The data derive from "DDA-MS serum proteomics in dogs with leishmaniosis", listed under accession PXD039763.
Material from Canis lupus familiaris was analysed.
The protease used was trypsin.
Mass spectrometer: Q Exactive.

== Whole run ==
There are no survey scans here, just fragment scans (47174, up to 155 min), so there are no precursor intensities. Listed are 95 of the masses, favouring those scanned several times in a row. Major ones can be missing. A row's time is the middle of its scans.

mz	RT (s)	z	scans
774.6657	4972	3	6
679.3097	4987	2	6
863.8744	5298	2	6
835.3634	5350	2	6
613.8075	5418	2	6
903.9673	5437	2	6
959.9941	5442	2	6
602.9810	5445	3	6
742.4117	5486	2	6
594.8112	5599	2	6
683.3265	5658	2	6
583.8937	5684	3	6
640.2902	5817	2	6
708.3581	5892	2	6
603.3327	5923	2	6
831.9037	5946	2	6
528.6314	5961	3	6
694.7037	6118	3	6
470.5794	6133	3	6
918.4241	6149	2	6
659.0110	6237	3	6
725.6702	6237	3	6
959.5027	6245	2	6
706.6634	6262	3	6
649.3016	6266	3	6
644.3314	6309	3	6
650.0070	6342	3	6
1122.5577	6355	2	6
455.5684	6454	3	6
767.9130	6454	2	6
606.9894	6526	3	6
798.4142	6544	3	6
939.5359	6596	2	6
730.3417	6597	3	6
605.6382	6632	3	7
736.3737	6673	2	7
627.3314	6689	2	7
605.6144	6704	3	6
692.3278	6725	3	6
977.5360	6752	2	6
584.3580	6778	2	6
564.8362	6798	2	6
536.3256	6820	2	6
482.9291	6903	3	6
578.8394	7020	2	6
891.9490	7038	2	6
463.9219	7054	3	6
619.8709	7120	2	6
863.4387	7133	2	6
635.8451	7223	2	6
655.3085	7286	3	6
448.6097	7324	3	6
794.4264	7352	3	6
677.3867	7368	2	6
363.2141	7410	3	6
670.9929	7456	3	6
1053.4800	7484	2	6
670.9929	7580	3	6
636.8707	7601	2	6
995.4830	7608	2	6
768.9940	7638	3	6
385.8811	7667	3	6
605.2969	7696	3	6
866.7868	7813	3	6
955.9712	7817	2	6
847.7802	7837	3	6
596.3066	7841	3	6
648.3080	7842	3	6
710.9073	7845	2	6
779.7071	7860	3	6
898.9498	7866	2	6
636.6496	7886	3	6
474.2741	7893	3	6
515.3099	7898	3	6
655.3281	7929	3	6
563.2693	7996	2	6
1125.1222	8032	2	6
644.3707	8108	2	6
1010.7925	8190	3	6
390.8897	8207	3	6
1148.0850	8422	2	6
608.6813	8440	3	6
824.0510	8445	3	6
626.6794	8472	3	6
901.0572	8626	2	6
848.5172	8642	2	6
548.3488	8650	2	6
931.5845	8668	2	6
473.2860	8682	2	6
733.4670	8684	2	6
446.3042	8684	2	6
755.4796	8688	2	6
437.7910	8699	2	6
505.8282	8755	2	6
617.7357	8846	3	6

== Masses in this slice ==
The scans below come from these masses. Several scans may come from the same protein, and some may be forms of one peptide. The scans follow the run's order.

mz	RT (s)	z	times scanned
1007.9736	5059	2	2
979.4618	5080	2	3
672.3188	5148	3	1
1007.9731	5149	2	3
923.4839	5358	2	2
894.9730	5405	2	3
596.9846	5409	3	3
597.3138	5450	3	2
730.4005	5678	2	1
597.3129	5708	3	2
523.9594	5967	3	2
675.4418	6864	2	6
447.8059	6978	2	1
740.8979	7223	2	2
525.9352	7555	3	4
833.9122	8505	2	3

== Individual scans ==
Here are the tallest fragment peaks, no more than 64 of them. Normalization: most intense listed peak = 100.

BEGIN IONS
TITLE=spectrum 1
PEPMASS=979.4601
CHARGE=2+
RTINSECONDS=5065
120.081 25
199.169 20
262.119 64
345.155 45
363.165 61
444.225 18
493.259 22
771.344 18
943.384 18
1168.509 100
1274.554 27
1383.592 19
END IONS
Leading candidate: FNTVITNPQGDYDTSTGK, probability 0.90
From: Adiponectin B (C1QC, A0A3B0ITT8)
Explained peaks: 493.259 y5; 771.344 y7; 943.384 y9; 1168.509 y11; 1383.592 y13; 262.119 b2; 363.165 b3; 345.155 b3-H2O; 444.225 b4-H2O; 120.081 F immonium

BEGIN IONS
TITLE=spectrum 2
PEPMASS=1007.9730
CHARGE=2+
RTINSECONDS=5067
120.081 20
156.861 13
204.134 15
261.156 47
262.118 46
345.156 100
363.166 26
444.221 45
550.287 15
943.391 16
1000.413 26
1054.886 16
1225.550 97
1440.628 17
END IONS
Leading candidate: unassigned

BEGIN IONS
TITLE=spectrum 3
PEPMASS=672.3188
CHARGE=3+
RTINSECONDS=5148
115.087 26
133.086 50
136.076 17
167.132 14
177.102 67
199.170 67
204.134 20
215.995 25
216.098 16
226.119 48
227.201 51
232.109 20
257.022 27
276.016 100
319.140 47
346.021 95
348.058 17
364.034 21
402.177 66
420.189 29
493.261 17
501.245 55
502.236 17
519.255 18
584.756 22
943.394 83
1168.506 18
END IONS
Leading candidate: [Carbamidomethyl]-FNTVITNPQGDYDTSTGK, probability 0.40
From: Adiponectin B (C1QC, A0A3B0ITT8), if the peptide is right
Explained peaks: 204.134 y2; 493.261 y5; 943.394 y9; 1168.506 y11; 584.756 y11++; 319.140 b2; 420.189 b3; 519.255 b4; 402.177 b3-H2O; 501.245 b4-H2O; 502.236 b4-NH3; 177.102 a1; 216.098 int. NT; 226.119 int. PQ; 136.076 Y immonium

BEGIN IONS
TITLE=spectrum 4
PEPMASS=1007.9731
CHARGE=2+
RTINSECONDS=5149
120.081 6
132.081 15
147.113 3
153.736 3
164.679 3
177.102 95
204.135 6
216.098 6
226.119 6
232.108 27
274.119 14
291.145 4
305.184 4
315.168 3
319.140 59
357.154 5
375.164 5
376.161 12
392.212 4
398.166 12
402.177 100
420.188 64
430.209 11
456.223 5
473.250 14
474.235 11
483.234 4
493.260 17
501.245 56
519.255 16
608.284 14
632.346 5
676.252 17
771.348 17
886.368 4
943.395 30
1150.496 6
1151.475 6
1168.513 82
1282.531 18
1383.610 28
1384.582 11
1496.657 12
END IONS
Compared with scan 1, this peptide measures about 57.03 Da heavier. Recurring here: scan 1's y5, y7, y9, y11 and y13. Shifted by that mass: that scan's b2 to 319.140, b3 to 420.188.
Leading candidate: [Carbamidomethyl]-FNTVITNPQGDYDTSTGK, probability 0.75
From: Adiponectin B (C1QC, A0A3B0ITT8), if the peptide is right
Explained peaks: 147.113 y1; 204.135 y2; 305.184 y3; 392.212 y4; 493.260 y5; 608.284 y6; 771.348 y7; 886.368 y8; 943.395 y9; 1168.513 y11; 1282.531 y12; 1383.610 y13; 1496.657 y14; 319.140 b2; 420.188 b3; 519.255 b4; 632.346 b5; 1150.496 y11-H2O; 1151.475 y11-NH3; 402.177 b3-H2O; 501.245 b4-H2O; 177.102 a1; 291.145 a2; 216.098 int. NT; 226.119 int. PQ; 315.168 int. NTV; 398.166 int. PQGD; 676.252 int. PQGDYD; 120.081 F immonium

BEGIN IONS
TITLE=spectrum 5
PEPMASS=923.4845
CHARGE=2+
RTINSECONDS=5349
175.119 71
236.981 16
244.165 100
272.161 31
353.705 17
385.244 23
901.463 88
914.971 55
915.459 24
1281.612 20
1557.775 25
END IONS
Leading candidate: [Carbamidomethyl]-TIIYNTNSRPSGVPNR, probability 0.35
From: Ig-like domain-containing protein (A0A8C0P9H4), if the peptide is right
Explained peaks: 175.119 y1; 272.161 b2; 385.244 b3; 1557.775 b14; 1281.612 y12-NH3; 244.165 a2; 914.971 precursor-NH3++

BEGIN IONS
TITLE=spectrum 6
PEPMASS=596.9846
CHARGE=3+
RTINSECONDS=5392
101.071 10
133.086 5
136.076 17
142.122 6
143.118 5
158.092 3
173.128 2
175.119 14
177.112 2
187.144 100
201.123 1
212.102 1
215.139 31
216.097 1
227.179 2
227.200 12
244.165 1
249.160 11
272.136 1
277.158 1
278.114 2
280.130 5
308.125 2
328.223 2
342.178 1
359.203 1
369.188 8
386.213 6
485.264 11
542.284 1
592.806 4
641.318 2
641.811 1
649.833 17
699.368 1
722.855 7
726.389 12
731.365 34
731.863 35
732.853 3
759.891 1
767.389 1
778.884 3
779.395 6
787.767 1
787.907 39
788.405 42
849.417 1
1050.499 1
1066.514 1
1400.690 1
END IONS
Leading candidate: TIIYNTNSRPSGVPNR, probability 0.99
From: Ig-like domain-containing protein (A0A8C0P9H4)
Explained peaks: 175.119 y1; 386.213 y3; 726.389 y7; 485.264 y9++; 542.284 y10++; 592.806 y11++; 649.833 y12++; 731.365 y13++; 787.907 y14++; 215.139 b2; 328.223 b3; 158.092 y1-NH3; 272.136 y2-NH3; 369.188 y3-NH3; 641.318 y12-NH3++; 722.855 y13-NH3++; 779.395 y14-NH3++; 187.144 a2; 212.102 int. PN; 216.097 int. NT; 278.114 int. YN; 136.076 Y immonium; 731.863 y13++ M+1; 788.405 y14++ M+1

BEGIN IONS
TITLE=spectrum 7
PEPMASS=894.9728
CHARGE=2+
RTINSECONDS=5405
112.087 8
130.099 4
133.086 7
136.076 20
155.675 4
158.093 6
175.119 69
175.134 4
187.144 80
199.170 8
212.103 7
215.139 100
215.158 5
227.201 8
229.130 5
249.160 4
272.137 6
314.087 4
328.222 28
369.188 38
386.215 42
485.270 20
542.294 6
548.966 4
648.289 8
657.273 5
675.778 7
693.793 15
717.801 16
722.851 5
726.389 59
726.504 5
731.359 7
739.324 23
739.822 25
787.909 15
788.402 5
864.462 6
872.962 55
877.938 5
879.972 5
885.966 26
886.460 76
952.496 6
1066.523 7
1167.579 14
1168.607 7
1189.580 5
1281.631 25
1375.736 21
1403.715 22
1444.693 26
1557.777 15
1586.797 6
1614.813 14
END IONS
Same neutral mass as scan 6, at another charge and at about the same time. Shared peaks include scan 6's b2, b3, y1, y3, y7, y9++, y13++ and y14++.
Leading candidate: TIIYNTNSRPSGVPNR, probability 0.90
From: Ig-like domain-containing protein (A0A8C0P9H4)
Explained peaks: 175.119 y1; 386.215 y3; 542.294 y5; 726.389 y7; 485.270 y9++; 731.359 y13++; 787.909 y14++; 215.139 b2; 328.222 b3; 1403.715 b13; 1614.813 b15; 158.093 y1-NH3; 272.137 y2-NH3; 369.188 y3-NH3; 952.496 y9-NH3; 1066.523 y10-NH3; 1167.579 y11-NH3; 1281.631 y12-NH3; 1444.693 y13-NH3; 722.851 y13-NH3++; 1557.777 y14-NH3; 187.144 a2; 1375.736 a13; 885.966 precursor-H2O++; 886.460 precursor-NH3++; 212.103 int. PN; 112.087 R-NH3 immonium; 136.076 Y immonium

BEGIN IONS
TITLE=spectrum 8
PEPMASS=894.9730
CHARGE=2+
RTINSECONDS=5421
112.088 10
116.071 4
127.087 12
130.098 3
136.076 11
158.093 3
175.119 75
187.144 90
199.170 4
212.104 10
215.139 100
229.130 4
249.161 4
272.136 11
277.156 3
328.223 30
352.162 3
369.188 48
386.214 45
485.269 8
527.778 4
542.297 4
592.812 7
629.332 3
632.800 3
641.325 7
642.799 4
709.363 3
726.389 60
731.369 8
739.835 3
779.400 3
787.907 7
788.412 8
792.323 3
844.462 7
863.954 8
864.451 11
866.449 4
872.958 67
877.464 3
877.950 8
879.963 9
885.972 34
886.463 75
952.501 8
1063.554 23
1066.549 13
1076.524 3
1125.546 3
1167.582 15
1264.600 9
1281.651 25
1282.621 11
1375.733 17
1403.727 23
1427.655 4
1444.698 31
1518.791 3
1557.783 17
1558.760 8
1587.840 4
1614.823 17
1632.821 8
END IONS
The same precursor as scan 7 and at about the same time. The peaks in common include that scan's b13, b15, y1, y3, y7, y9++, y13++ and y14++.
Leading candidate: TIIYNTNSRPSGVPNR, probability 0.99
From: Ig-like domain-containing protein (A0A8C0P9H4)
Explained peaks: 175.119 y1; 386.214 y3; 629.332 y6; 726.389 y7; 485.269 y9++; 592.812 y11++; 731.369 y13++; 787.907 y14++; 215.139 b2; 328.223 b3; 1063.554 b9; 1403.727 b13; 1614.823 b15; 158.093 y1-NH3; 272.136 y2-NH3; 369.188 y3-NH3; 709.363 y7-NH3; 952.501 y9-NH3; 1066.549 y10-NH3; 1167.582 y11-NH3; 641.325 y12-NH3++; 1444.698 y13-NH3; 1557.783 y14-NH3; 779.400 y14-NH3++; 187.144 a2; 1375.733 a13; 885.972 precursor-H2O++; 886.463 precursor-NH3++; 212.104 int. PN; 249.161 int. IY-CO; 277.156 int. IY; 112.088 R-NH3 immonium; 136.076 Y immonium; 788.412 y14++ M+1

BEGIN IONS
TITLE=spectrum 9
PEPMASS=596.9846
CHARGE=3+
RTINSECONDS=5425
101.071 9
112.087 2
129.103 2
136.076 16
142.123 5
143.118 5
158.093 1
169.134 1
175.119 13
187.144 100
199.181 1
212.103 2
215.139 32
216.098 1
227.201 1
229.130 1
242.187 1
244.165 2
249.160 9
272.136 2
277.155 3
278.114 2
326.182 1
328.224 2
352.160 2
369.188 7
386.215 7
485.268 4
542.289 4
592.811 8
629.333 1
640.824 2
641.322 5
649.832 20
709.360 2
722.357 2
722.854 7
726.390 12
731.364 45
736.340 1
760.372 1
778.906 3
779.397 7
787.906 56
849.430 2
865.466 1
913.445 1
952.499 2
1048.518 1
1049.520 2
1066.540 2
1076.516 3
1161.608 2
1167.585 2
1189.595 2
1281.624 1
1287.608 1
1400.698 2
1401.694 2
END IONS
The same precursor as scan 6. The peaks in common include scan 6's y3, y7, y9++, y10++, y11++, y12++, y13++ and y14++.
Leading candidate: TIIYNTNSRPSGVPNR, probability 0.99
From: Ig-like domain-containing protein (A0A8C0P9H4)
Explained peaks: 175.119 y1; 386.215 y3; 629.333 y6; 726.390 y7; 485.268 y9++; 542.289 y10++; 592.811 y11++; 649.832 y12++; 731.364 y13++; 787.906 y14++; 215.139 b2; 328.224 b3; 158.093 y1-NH3; 272.136 y2-NH3; 369.188 y3-NH3; 709.360 y7-NH3; 865.466 y8-NH3; 952.499 y9-NH3; 1066.540 y10-NH3; 1167.585 y11-NH3; 1281.624 y12-NH3; 640.824 y12-H2O++; 641.322 y12-NH3++; 722.357 y13-H2O++; 722.854 y13-NH3++; 778.906 y14-H2O++; 779.397 y14-NH3++; 187.144 a2; 212.103 int. PN; 216.098 int. NT; 249.160 int. IY-CO; 277.155 int. IY; 278.114 int. YN; 112.087 R-NH3 immonium; 136.076 Y immonium

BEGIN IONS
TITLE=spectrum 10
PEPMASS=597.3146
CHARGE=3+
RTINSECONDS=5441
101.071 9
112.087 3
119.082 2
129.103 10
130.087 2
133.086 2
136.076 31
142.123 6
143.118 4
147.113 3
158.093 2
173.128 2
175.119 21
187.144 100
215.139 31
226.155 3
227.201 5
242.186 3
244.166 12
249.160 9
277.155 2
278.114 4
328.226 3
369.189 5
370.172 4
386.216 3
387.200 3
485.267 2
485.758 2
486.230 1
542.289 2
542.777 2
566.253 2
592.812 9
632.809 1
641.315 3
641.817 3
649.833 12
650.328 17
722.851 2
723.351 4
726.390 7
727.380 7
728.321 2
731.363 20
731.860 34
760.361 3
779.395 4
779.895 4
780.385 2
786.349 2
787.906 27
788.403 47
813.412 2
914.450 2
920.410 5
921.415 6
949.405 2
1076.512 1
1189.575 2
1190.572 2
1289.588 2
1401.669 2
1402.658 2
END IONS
Against scan 6, the neutral mass is about 0.99 Da heavier. The peaks in common include that scan's b2, b3, y1, y3, y7, y9++, y10++ and y11++. Shifted by that mass, divided by the ion's charge: that scan's y12++ to 650.328, y13++ to 731.860, y14++ to 788.403.
Leading candidate: TIIYN[Deamidated]TNSRPSGVPNR, probability 0.90 / TIIYNTNSRPSGVPN[Deamidated]R, probability 0.05
From: Ig-like domain-containing protein (A0A8C0P9H4)
Explained peaks for the leading candidate: 175.119 y1; 386.216 y3; 726.390 y7; 485.267 y9++; 542.289 y10++; 592.812 y11++; 650.328 y12++; 731.860 y13++; 788.403 y14++; 215.139 b2; 328.226 b3; 158.093 y1-NH3; 369.189 y3-NH3; 641.315 y12-H2O++; 641.817 y12-NH3++; 722.851 y13-H2O++; 723.351 y13-NH3++; 779.395 y14-H2O++; 779.895 y14-NH3++; 187.144 a2; 249.160 int. IY-CO; 277.155 int. IY; 112.087 R-NH3 immonium; 136.076 Y immonium

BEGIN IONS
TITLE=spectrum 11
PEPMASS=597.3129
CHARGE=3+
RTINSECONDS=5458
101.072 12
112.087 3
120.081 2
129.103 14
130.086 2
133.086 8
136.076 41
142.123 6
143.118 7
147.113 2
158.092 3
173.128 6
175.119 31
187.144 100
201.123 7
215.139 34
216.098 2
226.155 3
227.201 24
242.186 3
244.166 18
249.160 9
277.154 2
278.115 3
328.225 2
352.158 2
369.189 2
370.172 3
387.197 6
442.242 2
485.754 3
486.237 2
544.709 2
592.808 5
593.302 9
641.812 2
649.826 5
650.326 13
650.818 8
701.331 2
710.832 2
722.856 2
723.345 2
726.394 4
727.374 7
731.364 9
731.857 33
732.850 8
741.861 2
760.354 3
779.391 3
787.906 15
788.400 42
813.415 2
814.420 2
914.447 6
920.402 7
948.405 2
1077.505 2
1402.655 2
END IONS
The same precursor as scan 10 and at about the same time. A modification may sit on another residue here, which would move the fragments between the two sites. Recurring here: that scan's b2, b3, y1, y12++, y13++ and y14++.
Leading candidate: TIIYNTNSRPSGVPN[Deamidated]R, probability 0.98
From: Ig-like domain-containing protein (A0A8C0P9H4)
Explained peaks: 175.119 y1; 387.197 y3; 727.374 y7; 442.242 y8++; 485.754 y9++; 593.302 y11++; 650.326 y12++; 731.857 y13++; 788.400 y14++; 215.139 b2; 328.225 b3; 158.092 y1-NH3; 369.189 y3-H2O; 370.172 y3-NH3; 641.812 y12-NH3++; 722.856 y13-H2O++; 723.345 y13-NH3++; 779.391 y14-H2O++; 187.144 a2; 216.098 int. NT; 249.160 int. IY-CO; 277.154 int. IY; 278.115 int. YN; 112.087 R-NH3 immonium; 136.076 Y immonium

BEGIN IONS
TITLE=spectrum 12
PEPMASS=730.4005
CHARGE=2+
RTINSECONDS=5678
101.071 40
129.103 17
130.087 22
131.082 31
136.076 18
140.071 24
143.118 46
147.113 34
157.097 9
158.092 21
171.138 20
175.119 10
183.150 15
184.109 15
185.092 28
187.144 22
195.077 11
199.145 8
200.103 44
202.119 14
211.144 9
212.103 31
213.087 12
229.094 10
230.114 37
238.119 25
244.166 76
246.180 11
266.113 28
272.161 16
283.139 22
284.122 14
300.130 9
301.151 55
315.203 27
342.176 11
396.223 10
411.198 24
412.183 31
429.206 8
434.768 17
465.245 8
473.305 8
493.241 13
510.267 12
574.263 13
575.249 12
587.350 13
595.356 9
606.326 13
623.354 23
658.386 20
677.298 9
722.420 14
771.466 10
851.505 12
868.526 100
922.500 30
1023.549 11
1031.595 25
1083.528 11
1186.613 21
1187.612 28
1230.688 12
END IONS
Leading candidate: QTAQYPLANNLVK, probability 0.99
From: Adiponectin B (C1QC, A0A3B0ITT8)
Explained peaks: 147.113 y1; 246.180 y2; 473.305 y4; 587.350 y5; 658.386 y6; 771.466 y7; 868.526 y8; 434.768 y8++; 1031.595 y9; 1230.688 y11; 230.114 b2; 301.151 b3; 429.206 b4; 129.103 y1-H2O; 130.087 y1-NH3; 851.505 y8-NH3; 212.103 b2-H2O; 213.087 b2-NH3; 283.139 b3-H2O; 284.122 b3-NH3; 411.198 b4-H2O; 412.183 b4-NH3; 574.263 b5-H2O; 575.249 b5-NH3; 1083.528 b10-H2O; 101.071 a1; 202.119 a2; 183.150 int. PL-CO; 200.103 int. AQ; 211.144 int. PL; 229.094 int. NN; 300.130 int. ANN; 342.176 int. NNL; 396.223 int. PLAN; 510.267 int. PLANN; 623.354 int. PLANNL; 136.076 Y immonium

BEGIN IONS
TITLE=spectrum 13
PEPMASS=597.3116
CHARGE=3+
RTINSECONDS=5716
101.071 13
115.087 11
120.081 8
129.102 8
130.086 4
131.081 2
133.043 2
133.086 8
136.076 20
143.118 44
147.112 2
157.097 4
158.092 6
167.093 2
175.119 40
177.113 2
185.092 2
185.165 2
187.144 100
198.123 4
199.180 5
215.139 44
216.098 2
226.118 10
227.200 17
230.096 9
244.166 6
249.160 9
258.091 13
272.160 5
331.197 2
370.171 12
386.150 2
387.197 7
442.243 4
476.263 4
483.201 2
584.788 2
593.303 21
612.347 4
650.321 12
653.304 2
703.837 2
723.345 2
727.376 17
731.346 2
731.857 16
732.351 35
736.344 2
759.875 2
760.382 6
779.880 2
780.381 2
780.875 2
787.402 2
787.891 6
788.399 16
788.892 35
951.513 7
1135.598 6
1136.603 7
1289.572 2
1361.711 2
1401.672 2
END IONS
Same precursor as scan 11, but 4 min later. Shared peaks include scan 11's y1, y3, y7, y8++, y11++, y12++, y13++ and y14++.
Leading candidate: TIIYNTNSRPSGVPN[Deamidated]R, probability 0.99
From: Ig-like domain-containing protein (A0A8C0P9H4)
Explained peaks: 175.119 y1; 387.197 y3; 727.376 y7; 442.243 y8++; 593.303 y11++; 650.321 y12++; 731.857 y13++; 788.399 y14++; 215.139 b2; 158.092 y1-NH3; 370.171 y3-NH3; 584.788 y11-NH3++; 723.345 y13-NH3++; 779.880 y14-NH3++; 187.144 a2; 129.102 int. GV-CO; 157.097 int. GV; 185.092 int. PS; 216.098 int. NT; 136.076 Y immonium; 780.381 y14-NH3++ M+1

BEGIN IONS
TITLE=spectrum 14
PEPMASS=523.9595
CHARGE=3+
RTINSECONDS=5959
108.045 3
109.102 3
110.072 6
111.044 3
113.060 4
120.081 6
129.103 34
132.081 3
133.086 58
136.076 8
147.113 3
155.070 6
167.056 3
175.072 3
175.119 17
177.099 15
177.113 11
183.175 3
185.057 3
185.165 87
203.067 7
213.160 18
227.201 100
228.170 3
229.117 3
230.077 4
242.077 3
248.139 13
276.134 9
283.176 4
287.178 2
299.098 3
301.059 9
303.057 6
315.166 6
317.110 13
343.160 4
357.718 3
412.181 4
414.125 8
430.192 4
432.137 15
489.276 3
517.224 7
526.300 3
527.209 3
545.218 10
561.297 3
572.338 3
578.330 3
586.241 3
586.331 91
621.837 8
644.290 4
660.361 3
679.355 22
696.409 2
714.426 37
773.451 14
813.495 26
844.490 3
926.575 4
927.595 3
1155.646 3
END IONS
Leading candidate: LVDSGGDLVKPGGSLR, probability 0.75
Explained peaks: 175.119 y1; 489.276 y5; 586.331 y6; 714.426 y7; 357.718 y7++; 813.495 y8; 926.575 y9; 1155.646 y12; 578.330 y12++; 621.837 y13++; 679.355 y14++; 213.160 b2; 644.290 b7; 696.409 y7-H2O; 561.297 b12-NH3++; 185.165 a2; 175.072 int. DS-CO; 185.057 int. DS-H2O; 203.067 int. DS; 228.170 int. VK; 229.117 int. DL; 230.077 int. GGD; 283.176 int. KPG; 315.166 int. GGSL; 317.110 int. DSGG; 343.160 int. GGDL

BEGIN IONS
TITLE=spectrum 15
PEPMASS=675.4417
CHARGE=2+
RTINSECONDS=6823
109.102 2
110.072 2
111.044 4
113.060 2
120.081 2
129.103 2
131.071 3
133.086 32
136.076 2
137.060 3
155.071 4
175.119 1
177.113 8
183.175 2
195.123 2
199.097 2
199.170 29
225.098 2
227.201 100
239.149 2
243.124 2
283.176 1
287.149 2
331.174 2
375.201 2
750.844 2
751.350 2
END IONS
Leading candidate: unknown

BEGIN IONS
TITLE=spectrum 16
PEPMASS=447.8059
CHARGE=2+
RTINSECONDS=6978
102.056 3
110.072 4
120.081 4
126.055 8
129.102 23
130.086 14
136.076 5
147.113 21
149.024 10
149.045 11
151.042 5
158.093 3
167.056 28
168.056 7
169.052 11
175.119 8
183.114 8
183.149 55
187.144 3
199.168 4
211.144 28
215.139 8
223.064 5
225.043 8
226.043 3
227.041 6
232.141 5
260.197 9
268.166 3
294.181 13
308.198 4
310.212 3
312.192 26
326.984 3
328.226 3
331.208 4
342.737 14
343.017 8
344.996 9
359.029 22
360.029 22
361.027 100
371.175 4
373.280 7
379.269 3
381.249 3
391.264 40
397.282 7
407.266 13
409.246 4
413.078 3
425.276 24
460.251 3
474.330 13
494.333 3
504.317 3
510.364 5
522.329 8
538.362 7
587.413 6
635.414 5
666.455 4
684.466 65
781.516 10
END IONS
Leading candidate: LPPLTLLK, probability 0.99
From: Serpin family F member 2 (SERPINF2, A0A8I3P3Z6)
Explained peaks: 147.113 y1; 260.197 y2; 373.280 y3; 474.330 y4; 587.413 y5; 684.466 y6; 342.737 y6++; 781.516 y7; 391.264 y7++; 211.144 b2; 308.198 b3; 522.329 b5; 635.414 b6; 129.102 y1-H2O; 130.086 y1-NH3; 666.455 y6-H2O; 504.317 b5-H2O; 183.149 a2; 494.333 a5; 294.181 int. PLT-H2O; 310.212 int. LTL-H2O; 312.192 int. PLT; 328.226 int. LTL; 409.246 int. PPLT; 425.276 int. PLTL; 538.362 int. PLTLL

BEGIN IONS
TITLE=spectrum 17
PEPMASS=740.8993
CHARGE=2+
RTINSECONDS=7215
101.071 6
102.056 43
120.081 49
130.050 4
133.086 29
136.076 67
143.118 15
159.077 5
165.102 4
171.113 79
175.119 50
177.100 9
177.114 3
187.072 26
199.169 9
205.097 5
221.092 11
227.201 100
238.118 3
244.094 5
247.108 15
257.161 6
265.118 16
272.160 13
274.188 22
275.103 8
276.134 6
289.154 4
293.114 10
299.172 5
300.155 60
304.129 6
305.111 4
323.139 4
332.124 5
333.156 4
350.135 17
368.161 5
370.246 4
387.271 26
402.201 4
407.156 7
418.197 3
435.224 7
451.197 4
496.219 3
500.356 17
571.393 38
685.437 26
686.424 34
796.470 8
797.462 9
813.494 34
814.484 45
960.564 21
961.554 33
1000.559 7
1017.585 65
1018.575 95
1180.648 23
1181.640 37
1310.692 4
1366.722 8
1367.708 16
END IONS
Leading candidate: LGEYGFQNALLVR via the M+1 peak, probability 0.90
From: Albumin (ALB, P49822)
Explained peaks: 175.119 y1; 274.188 y2; 387.271 y3; 500.356 y4; 571.393 y5; 685.437 y6; 813.494 y7; 960.564 y8; 1017.585 y9; 1180.648 y10; 1366.722 y12; 171.113 b2; 300.155 b3; 257.161 y2-NH3; 370.246 y3-NH3; 796.470 y7-NH3; 1000.559 y9-NH3; 143.118 a2; 272.160 a3; 159.077 int. GE-CO; 187.072 int. GE; 205.097 int. GF; 221.092 int. YG; 265.118 int. EY-CO; 275.103 int. EY-H2O; 276.134 int. FQ; 293.114 int. EY; 299.172 int. NAL; 332.124 int. GEY-H2O; 333.156 int. GFQ; 350.135 int. GEY; 368.161 int. YGF; 407.156 int. GEYG; 496.219 int. YGFQ; 101.071 Q immonium; 102.056 E immonium; 120.081 F immonium; 136.076 Y immonium

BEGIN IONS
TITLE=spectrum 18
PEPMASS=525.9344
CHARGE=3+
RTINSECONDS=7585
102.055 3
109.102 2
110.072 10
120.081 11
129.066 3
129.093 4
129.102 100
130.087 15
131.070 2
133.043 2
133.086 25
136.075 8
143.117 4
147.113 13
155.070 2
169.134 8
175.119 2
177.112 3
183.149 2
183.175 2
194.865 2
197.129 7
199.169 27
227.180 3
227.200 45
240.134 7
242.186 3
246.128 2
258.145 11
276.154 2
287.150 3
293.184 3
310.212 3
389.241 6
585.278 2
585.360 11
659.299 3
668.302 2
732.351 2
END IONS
Leading candidate: no peptide assigned

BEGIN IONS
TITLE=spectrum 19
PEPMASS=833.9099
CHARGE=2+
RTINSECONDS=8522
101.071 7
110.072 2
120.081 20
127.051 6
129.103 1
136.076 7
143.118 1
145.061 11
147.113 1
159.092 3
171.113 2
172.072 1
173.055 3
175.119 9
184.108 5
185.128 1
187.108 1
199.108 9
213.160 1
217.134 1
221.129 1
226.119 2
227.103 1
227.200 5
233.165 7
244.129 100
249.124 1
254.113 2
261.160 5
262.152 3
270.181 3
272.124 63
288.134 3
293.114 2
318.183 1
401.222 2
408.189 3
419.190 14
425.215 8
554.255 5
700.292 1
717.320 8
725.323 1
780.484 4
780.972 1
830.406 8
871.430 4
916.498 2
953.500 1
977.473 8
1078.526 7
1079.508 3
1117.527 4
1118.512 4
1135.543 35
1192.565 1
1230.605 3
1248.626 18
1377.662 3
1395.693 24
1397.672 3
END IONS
Leading candidate: no peptide assigned

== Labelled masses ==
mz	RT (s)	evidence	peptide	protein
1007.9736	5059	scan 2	unassigned	-
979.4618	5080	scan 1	FNTVITNPQGDYDTSTGK	C1QC
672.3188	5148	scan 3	[Carbamidomethyl]-FNTVITNPQGDYDTSTGK (only a guess)	C1QC, if the peptide is right
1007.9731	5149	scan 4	[Carbamidomethyl]-FNTVITNPQGDYDTSTGK (uncertain)	C1QC, if the peptide is right
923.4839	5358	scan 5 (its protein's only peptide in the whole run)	[Carbamidomethyl]-TIIYNTNSRPSGVPNR (only a guess)	Ig-like domain-containing protein (A0A8C0P9H4), if the peptide is right (rests on one peptide)
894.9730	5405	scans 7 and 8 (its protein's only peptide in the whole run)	TIIYNTNSRPSGVPNR	Ig-like domain-containing protein (A0A8C0P9H4) (rests on one peptide)
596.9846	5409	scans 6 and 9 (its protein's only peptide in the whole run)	TIIYNTNSRPSGVPNR	Ig-like domain-containing protein (A0A8C0P9H4) (rests on one peptide)
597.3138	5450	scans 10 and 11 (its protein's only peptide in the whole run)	TIIYNTNSRPSGVPN[Deamidated]R	Ig-like domain-containing protein (A0A8C0P9H4) (rests on one peptide)
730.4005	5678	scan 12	QTAQYPLANNLVK	C1QC
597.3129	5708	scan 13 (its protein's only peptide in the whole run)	TIIYNTNSRPSGVPN[Deamidated]R	Ig-like domain-containing protein (A0A8C0P9H4) (rests on one peptide)
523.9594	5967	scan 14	LVDSGGDLVKPGGSLR (uncertain)	-
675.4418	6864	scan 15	unassigned	-
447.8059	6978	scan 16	LPPLTLLK	SERPINF2
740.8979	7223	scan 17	LGEYGFQNALLVR via the M+1 peak	ALB
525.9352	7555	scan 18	unassigned	-
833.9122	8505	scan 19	unassigned	-

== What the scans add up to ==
- Scans 1 and 12: 2 peptides of Adiponectin B (C1QC, A0A3B0ITT8). These scans cover residues 127-157 of its 245 residues. Scans 3 and 4 may belong here too.